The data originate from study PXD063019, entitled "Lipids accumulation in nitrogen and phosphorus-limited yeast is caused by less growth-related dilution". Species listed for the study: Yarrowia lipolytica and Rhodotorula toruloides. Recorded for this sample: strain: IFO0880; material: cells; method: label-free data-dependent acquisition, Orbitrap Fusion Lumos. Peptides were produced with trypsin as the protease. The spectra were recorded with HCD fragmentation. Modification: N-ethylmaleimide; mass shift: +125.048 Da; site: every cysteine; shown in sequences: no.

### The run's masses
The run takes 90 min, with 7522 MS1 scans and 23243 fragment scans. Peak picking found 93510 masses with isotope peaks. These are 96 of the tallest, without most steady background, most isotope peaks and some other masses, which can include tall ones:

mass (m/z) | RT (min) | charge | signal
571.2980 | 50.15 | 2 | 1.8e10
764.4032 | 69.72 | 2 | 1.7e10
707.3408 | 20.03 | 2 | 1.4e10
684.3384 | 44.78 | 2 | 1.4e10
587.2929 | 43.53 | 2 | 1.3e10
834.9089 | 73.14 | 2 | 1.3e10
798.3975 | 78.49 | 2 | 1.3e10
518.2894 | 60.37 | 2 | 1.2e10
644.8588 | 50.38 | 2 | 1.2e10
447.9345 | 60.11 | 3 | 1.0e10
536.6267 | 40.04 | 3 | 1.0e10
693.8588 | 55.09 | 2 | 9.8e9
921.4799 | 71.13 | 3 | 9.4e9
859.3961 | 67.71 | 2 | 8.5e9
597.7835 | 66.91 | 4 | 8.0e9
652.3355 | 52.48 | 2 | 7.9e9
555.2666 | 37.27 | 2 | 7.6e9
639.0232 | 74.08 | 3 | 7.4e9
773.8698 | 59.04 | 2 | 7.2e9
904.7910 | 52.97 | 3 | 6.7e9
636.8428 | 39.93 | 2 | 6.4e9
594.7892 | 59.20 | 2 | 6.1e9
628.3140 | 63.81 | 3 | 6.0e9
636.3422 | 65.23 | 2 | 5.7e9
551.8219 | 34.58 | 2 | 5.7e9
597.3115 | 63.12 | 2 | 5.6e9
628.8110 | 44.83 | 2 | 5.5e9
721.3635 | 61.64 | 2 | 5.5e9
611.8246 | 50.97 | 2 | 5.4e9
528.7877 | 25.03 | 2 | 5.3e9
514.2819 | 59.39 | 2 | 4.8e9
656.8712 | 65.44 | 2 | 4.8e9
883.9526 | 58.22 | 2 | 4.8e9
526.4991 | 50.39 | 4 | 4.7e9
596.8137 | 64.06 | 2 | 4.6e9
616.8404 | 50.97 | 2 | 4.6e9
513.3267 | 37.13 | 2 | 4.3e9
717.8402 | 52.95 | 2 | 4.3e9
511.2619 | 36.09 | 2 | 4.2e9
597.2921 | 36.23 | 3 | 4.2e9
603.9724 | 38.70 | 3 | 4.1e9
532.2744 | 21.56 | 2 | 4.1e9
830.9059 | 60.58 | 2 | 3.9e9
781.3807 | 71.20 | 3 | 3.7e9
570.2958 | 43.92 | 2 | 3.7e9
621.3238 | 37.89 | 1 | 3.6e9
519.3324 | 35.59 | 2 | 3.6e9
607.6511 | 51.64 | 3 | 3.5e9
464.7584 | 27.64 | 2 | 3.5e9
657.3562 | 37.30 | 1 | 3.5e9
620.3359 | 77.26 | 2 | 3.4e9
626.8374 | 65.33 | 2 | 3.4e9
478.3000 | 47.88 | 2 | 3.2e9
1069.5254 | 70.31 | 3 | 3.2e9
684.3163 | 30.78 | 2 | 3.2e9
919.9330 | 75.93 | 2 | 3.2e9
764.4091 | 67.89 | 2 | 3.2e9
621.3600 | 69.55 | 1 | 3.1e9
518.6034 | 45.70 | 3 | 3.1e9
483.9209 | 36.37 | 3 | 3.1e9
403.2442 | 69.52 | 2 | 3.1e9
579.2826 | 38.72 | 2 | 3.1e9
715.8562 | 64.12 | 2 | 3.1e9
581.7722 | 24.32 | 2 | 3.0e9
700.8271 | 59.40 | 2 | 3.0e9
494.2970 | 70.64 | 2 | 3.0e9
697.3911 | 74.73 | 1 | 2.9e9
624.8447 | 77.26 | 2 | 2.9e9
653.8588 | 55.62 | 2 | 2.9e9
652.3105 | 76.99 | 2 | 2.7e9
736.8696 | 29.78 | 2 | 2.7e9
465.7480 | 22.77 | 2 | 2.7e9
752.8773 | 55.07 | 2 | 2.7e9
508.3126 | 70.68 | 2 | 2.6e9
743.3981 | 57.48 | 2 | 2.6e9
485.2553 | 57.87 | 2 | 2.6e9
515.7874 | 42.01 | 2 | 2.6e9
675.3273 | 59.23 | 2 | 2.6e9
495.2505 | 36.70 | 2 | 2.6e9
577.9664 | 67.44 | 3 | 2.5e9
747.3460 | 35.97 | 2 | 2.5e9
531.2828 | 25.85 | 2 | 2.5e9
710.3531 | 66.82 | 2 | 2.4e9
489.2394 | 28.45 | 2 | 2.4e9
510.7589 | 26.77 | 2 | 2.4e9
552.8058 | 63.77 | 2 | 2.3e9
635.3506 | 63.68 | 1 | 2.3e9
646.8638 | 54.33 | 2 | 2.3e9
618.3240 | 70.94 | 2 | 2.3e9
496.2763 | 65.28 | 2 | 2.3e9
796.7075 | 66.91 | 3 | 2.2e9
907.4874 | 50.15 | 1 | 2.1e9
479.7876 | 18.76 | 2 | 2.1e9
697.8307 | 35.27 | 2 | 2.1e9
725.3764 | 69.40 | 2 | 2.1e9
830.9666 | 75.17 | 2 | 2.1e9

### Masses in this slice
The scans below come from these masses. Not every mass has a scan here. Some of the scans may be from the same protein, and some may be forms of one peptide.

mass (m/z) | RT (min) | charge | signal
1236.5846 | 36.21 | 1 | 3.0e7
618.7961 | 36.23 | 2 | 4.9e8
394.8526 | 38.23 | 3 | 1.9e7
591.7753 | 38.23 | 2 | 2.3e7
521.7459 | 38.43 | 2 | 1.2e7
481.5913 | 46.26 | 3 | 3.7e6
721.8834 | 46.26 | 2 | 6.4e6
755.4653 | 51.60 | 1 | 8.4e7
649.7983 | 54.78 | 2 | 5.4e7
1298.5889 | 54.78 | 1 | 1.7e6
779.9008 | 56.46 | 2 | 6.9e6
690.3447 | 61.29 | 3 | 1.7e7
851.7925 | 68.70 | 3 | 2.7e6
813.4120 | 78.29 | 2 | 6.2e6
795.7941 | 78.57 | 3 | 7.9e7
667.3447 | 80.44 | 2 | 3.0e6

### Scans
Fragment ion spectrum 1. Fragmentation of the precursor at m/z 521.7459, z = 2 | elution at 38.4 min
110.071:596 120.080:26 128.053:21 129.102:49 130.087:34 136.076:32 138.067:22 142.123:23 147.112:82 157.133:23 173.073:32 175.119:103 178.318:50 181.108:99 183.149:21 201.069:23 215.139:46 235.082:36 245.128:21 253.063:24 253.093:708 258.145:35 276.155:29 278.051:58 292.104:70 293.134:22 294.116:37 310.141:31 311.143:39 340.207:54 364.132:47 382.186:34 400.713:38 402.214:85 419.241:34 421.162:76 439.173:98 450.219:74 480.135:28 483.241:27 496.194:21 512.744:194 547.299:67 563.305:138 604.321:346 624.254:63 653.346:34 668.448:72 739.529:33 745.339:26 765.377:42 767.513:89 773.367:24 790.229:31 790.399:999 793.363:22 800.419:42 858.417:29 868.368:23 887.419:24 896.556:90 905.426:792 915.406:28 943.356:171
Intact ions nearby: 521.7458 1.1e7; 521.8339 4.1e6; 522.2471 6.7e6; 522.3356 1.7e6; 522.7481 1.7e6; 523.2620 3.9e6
Fragment matches:
175.119: y1 +R
419.241: y3 +PF
547.299: y5 +GA
604.321: y6 +G
790.399: y7 +W
905.426: y8 +D
253.093: b2 +HD
439.173: b3 +W
496.194: b4 +G
624.254: b6 +GA
868.368: b8 +PF
402.214: y3-NH3
773.367: y7-NH3
887.419: y8-H2O
235.082: b2-H2O
421.162: b3-H2O
512.744: parent-H2O(2+)
245.128: int(PF)
110.071: immonium H
120.080: immonium F
Candidate: HDWGGAPFR
Conf.: 99%
Other candidates: nothing close

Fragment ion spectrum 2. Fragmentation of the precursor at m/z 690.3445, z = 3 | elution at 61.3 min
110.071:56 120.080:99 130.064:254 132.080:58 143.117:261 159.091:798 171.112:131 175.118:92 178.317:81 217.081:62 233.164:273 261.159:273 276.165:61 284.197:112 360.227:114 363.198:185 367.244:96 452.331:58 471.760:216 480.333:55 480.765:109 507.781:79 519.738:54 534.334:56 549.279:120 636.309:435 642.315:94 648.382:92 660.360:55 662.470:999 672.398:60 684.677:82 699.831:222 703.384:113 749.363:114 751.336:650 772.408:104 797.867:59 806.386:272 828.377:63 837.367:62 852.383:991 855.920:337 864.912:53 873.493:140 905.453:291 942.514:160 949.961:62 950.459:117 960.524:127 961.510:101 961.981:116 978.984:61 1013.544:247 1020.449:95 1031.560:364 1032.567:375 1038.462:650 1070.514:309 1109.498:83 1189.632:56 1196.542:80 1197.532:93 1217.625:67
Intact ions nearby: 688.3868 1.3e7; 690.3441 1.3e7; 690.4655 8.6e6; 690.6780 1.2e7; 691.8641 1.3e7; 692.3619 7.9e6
Fragment matches:
175.118: y1 +R
276.165: y2 +T
363.198: y3 +S
549.279: y4 +W
636.309: y5 +S
751.336: y6 +D
852.383: y7 +T
1038.462: y8 +W
519.738: y8(2+)
1109.498: y9 +A
1196.542: y10 +S
949.961: y17(2+)
171.112: b2 +AV
284.197: b3 +L
534.334: b5 +LH
648.382: b7 +GG
873.493: b9 +PQ
960.524: b10 +S
480.765: b10(2+)
1031.560: b11 +A
1020.449: y8-H2O
942.514: b10-H2O
471.760: b10-H2O(2+)
1013.544: b11-H2O
143.117: a2
217.081: int(TD)
110.071: immonium H
159.091: immonium W
950.459: y17(2+) iso1
1032.567: b11 iso1
Candidate: AVLLHGGPQSAWTDSWSTR
Conf.: 99%
Other candidates: nothing close

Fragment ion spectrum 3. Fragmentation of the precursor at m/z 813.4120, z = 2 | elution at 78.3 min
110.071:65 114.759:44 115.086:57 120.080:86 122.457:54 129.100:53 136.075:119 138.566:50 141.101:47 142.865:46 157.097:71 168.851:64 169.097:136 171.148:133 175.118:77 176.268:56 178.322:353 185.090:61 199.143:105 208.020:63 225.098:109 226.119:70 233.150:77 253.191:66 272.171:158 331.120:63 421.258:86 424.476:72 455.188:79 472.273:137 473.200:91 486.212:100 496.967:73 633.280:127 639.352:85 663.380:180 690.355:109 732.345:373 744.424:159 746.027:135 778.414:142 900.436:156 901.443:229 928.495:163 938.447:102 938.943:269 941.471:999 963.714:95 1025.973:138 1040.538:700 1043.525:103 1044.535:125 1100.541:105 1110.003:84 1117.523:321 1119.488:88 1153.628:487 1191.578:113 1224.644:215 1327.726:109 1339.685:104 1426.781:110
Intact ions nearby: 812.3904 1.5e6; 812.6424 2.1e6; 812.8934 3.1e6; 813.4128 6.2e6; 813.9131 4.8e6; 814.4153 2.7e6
Fragment matches:
175.118: y1 +R
421.258: y3 +FV
663.380: y5 +EL
778.414: y6 +D
941.471: y7 +Y
1040.538: y8 +V
1153.628: y9 +L
1224.644: y10 +A
1339.685: y11 +D
473.200: b6
455.188: b6-H2O
115.086: a2
120.080: immonium F
136.075: immonium Y
Candidate: AAGSDALVYDELFVR
Conf.: 99%
Other candidates: nothing close
Likely also present: SHNFFVPAIPSSSPSEFSHFDANPQFVPR [z=4] - b2 225.098, y2 272.171, b4 486.212, b5 633.280, b6 732.345, b8 900.436, y8 928.495, y9 1043.525

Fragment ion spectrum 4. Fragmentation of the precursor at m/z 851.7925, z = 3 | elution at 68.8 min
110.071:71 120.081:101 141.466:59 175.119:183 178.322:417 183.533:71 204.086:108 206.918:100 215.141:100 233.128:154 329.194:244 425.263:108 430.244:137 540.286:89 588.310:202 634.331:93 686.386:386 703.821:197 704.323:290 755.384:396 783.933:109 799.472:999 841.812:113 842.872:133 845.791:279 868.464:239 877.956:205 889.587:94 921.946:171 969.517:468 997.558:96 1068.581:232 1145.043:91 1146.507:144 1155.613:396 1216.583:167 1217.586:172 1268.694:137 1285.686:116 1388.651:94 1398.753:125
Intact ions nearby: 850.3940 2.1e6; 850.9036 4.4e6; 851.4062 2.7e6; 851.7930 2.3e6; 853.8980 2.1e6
Fragment matches:
175.119: y1 +R
425.263: y3 +HL
540.286: y4 +D
755.384: y6 +SQ
868.464: y7 +L
969.517: y8 +T
1068.581: y9 +V
1155.613: y10 +S
1268.694: y11 +L
877.956: y16(2+)
686.386: b6
799.472: b7 +L
997.558: b9 +PT
1285.686: b12 +NSS
1398.753: b13 +L
634.331: b12-H2O(2+)
783.933: b15-H2O(2+)
845.791: parent-H2O(3+)
215.141: int(TL)
110.071: immonium H
Candidate: RDTSLILPTNSSLSVTLSQDHLR
Conf.: 99%
Other candidates: nothing close

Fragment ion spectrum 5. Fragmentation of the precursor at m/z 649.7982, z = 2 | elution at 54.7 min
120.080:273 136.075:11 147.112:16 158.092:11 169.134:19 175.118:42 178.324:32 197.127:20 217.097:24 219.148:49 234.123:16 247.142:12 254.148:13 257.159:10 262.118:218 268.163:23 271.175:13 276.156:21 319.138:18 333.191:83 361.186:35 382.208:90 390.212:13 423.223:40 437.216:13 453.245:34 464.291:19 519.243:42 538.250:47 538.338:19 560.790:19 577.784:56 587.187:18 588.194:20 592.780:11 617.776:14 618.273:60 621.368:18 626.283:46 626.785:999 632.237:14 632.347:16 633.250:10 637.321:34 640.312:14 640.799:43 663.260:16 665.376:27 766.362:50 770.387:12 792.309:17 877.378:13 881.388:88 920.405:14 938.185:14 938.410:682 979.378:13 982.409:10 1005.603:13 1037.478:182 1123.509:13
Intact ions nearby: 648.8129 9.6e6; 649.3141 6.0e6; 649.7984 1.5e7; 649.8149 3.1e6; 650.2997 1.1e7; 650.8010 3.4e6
Fragment matches:
147.112: y1 +K
276.156: y2 +E
423.223: y3 +F
538.250: y4 +D
637.321: y5 +V
766.362: y6 +E
881.388: y7 +D
938.410: y8 +G
1037.478: y9 +V
519.243: y9(2+)
592.780: y10(2+) +F
262.118: b3 +GGF
361.186: b4 +V
920.405: y8-H2O
234.123: a3
333.191: a4
640.799: parent-H2O(2+)
219.148: int(FV-CO)
247.142: int(FV)
120.080: immonium F
Candidate: GGFVGDEVDFEK
Conf.: 99%
Other candidates: nothing close

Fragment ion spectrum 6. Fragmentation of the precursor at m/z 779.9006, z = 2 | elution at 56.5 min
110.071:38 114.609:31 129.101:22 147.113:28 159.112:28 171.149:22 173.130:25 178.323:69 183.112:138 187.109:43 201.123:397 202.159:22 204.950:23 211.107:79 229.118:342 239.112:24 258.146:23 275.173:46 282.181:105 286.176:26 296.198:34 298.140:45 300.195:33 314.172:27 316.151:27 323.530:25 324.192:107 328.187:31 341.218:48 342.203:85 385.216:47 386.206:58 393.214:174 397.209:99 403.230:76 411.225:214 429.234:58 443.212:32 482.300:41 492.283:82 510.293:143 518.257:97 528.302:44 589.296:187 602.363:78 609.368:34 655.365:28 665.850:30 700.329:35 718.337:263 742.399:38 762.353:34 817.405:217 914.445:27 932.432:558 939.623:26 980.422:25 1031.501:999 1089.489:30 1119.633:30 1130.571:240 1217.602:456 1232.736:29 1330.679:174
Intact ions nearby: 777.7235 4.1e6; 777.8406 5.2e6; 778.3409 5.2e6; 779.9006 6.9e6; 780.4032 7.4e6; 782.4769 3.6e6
Fragment matches:
147.113: y1 +K
275.173: y2 +Q
403.230: y3 +Q
518.257: y4 +D
589.296: y5 +A
718.337: y6 +E
817.405: y7 +V
932.432: y8 +D
1031.501: y9 +V
1130.571: y10 +V
1217.602: y11 +S
1330.679: y12 +L
665.850: y12(2+)
229.118: b2 +EV
342.203: b3 +L
429.234: b4 +S
528.302: b5 +V
742.399: b7 +VD
129.101: y1-H2O
258.146: y2-NH3
386.206: y3-NH3
700.329: y6-H2O
211.107: b2-H2O
324.192: b3-H2O
411.225: b4-H2O
510.293: b5-H2O
201.123: a2
159.112: int(SV-CO)
187.109: int(SV)
282.181: int(VLS-H2O)
286.176: int(SVV)
300.195: int(VLS)
314.172: int(VVD)
443.212: int(VDVE)
Candidate: EVLSVVDVEADQQK
Conf.: 99%
Other candidates: nothing close

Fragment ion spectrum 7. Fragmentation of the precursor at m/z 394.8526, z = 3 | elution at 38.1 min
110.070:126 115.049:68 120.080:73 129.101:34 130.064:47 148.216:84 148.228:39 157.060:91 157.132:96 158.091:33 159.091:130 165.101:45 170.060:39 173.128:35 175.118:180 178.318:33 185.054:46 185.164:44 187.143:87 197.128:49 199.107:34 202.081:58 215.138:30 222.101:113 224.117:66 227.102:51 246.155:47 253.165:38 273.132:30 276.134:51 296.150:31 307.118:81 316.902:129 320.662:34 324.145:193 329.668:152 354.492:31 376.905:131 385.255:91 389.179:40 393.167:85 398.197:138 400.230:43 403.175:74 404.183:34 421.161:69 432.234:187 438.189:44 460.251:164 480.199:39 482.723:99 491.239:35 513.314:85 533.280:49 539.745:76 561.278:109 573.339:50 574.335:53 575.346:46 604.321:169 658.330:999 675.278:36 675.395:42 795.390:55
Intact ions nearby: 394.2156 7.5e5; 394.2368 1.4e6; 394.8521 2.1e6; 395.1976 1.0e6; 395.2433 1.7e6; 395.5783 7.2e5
Fragment matches:
175.118: y1 +R
246.155: y2 +A
432.234: y3 +W
561.278: y4 +E
658.330: y5 +P
329.668: y5(2+)
795.390: y6 +H
398.197: y6(2+)
491.239: y7(2+) +W
202.081: b2 +SN
158.091: y1-NH3
320.662: y5-H2O(2+)
482.723: y7-NH3(2+)
539.745: y8-NH3(2+)
185.054: b2-NH3
389.179: parent-NH3(3+)
199.107: int(PE-CO)
227.102: int(PE)
296.150: int(WH-CO)
324.145: int(WH)
438.189: int(NWH)
110.070: immonium H
159.091: immonium W
Candidate: SNWHPEWAR
Conf.: 99%
Other candidates: nothing close

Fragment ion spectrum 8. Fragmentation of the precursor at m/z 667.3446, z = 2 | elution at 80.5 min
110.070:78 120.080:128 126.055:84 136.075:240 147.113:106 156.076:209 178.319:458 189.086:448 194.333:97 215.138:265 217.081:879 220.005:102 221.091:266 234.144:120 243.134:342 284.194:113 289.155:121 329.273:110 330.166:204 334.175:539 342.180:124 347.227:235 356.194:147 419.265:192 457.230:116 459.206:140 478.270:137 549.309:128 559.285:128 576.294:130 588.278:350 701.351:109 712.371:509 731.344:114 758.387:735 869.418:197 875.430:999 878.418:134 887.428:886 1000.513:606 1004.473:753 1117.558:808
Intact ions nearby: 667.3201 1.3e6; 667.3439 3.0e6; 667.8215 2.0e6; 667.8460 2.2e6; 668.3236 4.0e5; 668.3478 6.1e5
Fragment matches:
156.076: y1 +H
356.194: y3 +TV
588.278: y5 +MT
758.387: y7 +GL
887.428: y8 +E
1000.513: y9 +I
221.091: b2 +YG
334.175: b3 +I
576.294: b5 +IE
342.180: y6-H2O(2+)
869.418: y8-H2O
284.194: int(GII)
110.070: immonium H
136.075: immonium Y
Candidate: YGIIEGLMTTVH
Conf.: 99%
Other candidates: nothing close

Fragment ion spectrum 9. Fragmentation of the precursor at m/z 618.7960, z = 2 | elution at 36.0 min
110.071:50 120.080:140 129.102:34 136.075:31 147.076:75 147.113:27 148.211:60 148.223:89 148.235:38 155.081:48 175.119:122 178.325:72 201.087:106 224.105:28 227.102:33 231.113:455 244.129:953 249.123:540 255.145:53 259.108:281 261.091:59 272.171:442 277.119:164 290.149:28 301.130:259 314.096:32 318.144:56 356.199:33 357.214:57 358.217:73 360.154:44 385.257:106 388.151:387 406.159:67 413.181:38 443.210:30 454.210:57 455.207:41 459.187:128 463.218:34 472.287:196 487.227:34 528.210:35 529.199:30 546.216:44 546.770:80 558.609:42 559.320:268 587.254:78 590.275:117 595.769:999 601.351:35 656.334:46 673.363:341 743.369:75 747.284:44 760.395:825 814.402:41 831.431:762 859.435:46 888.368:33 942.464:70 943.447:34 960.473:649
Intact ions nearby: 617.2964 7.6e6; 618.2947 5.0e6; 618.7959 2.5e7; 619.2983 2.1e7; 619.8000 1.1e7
Fragment matches:
175.119: y1 +R
272.171: y2 +P
385.257: y3 +L
472.287: y4 +S
559.320: y5 +S
673.363: y6 +N
760.395: y7 +S
831.431: y8 +A
960.473: y9 +E
277.119: b2 +EF
406.159: b3 +E
255.145: y2-NH3
656.334: y6-NH3
743.369: y7-NH3
814.402: y8-NH3
942.464: y9-H2O
943.447: y9-NH3
259.108: b2-H2O
388.151: b3-H2O
459.187: b4-H2O
546.216: b5-H2O
249.123: a2
201.087: int(EA)
360.154: int(ASNS)
120.080: immonium F
Candidate: EFEASNSSLPR
Conf.: 99%
Other candidates: nothing close

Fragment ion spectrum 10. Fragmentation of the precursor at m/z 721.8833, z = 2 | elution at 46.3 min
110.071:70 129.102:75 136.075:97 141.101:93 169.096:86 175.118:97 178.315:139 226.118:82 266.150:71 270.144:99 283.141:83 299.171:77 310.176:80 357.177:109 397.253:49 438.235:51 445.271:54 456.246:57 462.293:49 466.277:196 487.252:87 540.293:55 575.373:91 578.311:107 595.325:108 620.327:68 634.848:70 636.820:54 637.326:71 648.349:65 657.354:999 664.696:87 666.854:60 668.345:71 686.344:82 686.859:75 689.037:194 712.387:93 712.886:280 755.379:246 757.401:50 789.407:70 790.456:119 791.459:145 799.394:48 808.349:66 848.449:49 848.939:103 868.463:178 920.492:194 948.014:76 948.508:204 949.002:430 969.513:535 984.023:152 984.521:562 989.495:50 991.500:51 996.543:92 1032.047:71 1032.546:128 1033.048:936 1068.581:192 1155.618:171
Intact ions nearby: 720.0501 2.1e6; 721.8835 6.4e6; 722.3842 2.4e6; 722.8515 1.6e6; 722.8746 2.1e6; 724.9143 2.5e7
Against scan 4, the neutral mass is about 1110.60 Da lighter. Recurring here: that scan's y1, y4, y6, y7, y8, y9 and y10.
Fragment matches:
175.118: y1 +R
540.293: y4 +DHL
668.345: y5 +Q
755.379: y6 +S
868.463: y7 +L
969.513: y8 +T
1068.581: y9 +V
1155.618: y10 +S
578.311: y10(2+)
634.848: y11(2+) +L
270.144: b3-H2O
357.177: b4-H2O
456.246: b5-H2O
757.401: b8-H2O
712.886: parent-H2O(2+)
110.071: immonium H
Candidate: SSLSVTLSQDHLR
Conf.: 99%
Other candidates: nothing close

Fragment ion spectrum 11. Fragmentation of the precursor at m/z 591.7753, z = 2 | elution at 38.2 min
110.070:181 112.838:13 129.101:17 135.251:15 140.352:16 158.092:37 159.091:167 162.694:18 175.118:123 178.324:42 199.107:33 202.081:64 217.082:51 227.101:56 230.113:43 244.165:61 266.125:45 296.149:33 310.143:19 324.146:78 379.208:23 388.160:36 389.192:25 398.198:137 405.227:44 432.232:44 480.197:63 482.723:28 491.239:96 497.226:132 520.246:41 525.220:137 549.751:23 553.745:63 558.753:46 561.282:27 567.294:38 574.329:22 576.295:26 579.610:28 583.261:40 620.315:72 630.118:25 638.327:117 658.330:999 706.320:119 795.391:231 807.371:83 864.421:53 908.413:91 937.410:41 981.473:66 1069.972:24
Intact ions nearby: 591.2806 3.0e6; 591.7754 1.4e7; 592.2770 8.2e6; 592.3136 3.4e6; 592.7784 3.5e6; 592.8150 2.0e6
Same neutral mass as scan 7, at another charge and at about the same time. Shared peaks include scan 7's b2, y1, y3, y4, y5, y6, y6(2+) and y7(2+).
Fragment matches:
175.118: y1 +R
432.232: y3 +WA
561.282: y4 +E
658.330: y5 +P
795.391: y6 +H
398.198: y6(2+)
981.473: y7 +W
491.239: y7(2+)
202.081: b2 +SN
388.160: b3 +W
525.220: b4 +H
937.410: b7 +PEW
158.092: y1-NH3
389.192: y6-H2O(2+)
482.723: y7-NH3(2+)
497.226: a4
583.261: parent-NH3(2+)
199.107: int(PE-CO)
227.101: int(PE)
296.149: int(WH-CO)
324.146: int(WH)
110.070: immonium H
159.091: immonium W
Candidate: SNWHPEWAR
Conf.: 99%
Other candidates: nothing close
Likely also present: GAHLTSAPETTDADVMR [z=3] - b3 266.125, b4 379.208, y3 405.227, b7 638.327, y6 706.320, y7 807.371, b9 864.421, y8 908.413

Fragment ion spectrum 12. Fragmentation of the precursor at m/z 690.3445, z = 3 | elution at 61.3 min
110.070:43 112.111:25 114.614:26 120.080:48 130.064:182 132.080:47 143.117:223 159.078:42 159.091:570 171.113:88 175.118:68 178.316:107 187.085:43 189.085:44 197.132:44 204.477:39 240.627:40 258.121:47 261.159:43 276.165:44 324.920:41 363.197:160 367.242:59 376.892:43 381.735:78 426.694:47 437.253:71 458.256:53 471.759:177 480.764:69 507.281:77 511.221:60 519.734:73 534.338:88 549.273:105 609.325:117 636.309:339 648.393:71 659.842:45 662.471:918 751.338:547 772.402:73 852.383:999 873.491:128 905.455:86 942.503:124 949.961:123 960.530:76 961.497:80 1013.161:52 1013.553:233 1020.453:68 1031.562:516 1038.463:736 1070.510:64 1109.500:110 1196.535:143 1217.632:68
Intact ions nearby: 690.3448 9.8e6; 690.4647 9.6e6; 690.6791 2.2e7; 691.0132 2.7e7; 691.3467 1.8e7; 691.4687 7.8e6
Same precursor as scan 2 and at about the same time. Recurring here: scan 2's y5, y6, y7, y8, y8(2+), y9, y10 and y17(2+).
Fragment matches:
175.118: y1 +R
276.165: y2 +T
363.197: y3 +S
549.273: y4 +W
636.309: y5 +S
751.338: y6 +D
852.383: y7 +T
426.694: y7(2+)
1038.463: y8 +W
519.734: y8(2+)
1109.500: y9 +A
1196.535: y10 +S
949.961: y17(2+)
171.113: b2 +AV
534.338: b5 +LLH
873.491: b9
437.253: b9(2+)
960.530: b10 +S
480.764: b10(2+)
1031.562: b11 +A
1217.632: b12 +W
609.325: b12(2+)
659.842: b13(2+) +T
1020.453: y8-H2O
511.221: y8-NH3(2+)
942.503: b10-H2O
471.759: b10-H2O(2+)
1013.553: b11-H2O
507.281: b11-H2O(2+)
143.117: a2
159.078: int(SA)
189.085: int(ST)
258.121: int(AW)
110.070: immonium H
159.091: immonium W
Candidate: AVLLHGGPQSAWTDSWSTR
Conf.: 99%
Other candidates: nothing close

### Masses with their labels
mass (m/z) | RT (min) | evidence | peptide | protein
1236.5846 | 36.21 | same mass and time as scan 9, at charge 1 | EFEASNSSLPR | Diphosphomevalonate decarboxylase (A0A0K3C915)
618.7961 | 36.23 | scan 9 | EFEASNSSLPR | Diphosphomevalonate decarboxylase (A0A0K3C915)
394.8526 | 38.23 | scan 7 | SNWHPEWAR | Pre-rRNA-processing protein RIX1 (A0A0K3CJB4)
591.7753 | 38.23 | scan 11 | SNWHPEWAR | Pre-rRNA-processing protein RIX1 (A0A0K3CJB4)
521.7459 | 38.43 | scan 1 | HDWGGAPFR | Dipeptidyl-peptidase V (A0A2T0AI30)
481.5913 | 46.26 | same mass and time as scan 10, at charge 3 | SSLSVTLSQDHLR | Diphosphomevalonate decarboxylase (A0A0K3C915)
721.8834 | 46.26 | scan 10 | SSLSVTLSQDHLR | Diphosphomevalonate decarboxylase (A0A0K3C915)
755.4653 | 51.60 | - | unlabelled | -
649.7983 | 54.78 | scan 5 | GGFVGDEVDFEK | Pre-rRNA-processing protein RIX1 (A0A0K3CJB4)
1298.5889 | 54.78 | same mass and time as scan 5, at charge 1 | GGFVGDEVDFEK | Pre-rRNA-processing protein RIX1 (A0A0K3CJB4)
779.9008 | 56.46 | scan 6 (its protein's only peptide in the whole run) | EVLSVVDVEADQQK | BY PROTMAP: gi|472581805|gb|EMS19520.1| actin polymerization protein [Rhodosporidium toruloides NP11] (A0A0K3CQD3) (rests on one peptide)
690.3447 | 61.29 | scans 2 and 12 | AVLLHGGPQSAWTDSWSTR | Dipeptidyl-peptidase V (A0A2T0AI30)
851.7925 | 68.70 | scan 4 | RDTSLILPTNSSLSVTLSQDHLR | Diphosphomevalonate decarboxylase (A0A0K3C915)
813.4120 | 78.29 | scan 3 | AAGSDALVYDELFVR | Dipeptidyl-peptidase V (A0A2T0AI30)
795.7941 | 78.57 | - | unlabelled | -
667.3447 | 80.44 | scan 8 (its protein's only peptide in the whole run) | YGIIEGLMTTVH | GPD (rests on one peptide)

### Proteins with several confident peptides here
- Scans 1, 2, 3 and 12: 3 peptides of Dipeptidyl-peptidase V (AAT19DRAFT_8736, A0A2T0AI30). These scans cover residues 218-232, 583-601 and 635-643 of its 817 residues.
- Scans 4, 9 and 10: 3 peptides of Diphosphomevalonate decarboxylase (FGENESH: predicted gene_2.5, A0A0K3C915). These scans cover residues 26-48 and 95-105 of its 412 residues.
- Scans 5, 7 and 11: 2 peptides of Pre-rRNA-processing protein RIX1 (FGENESH: predicted gene_8.306, A0A0K3CJB4). These scans cover residues 128-136 and 631-642 of its 817 residues.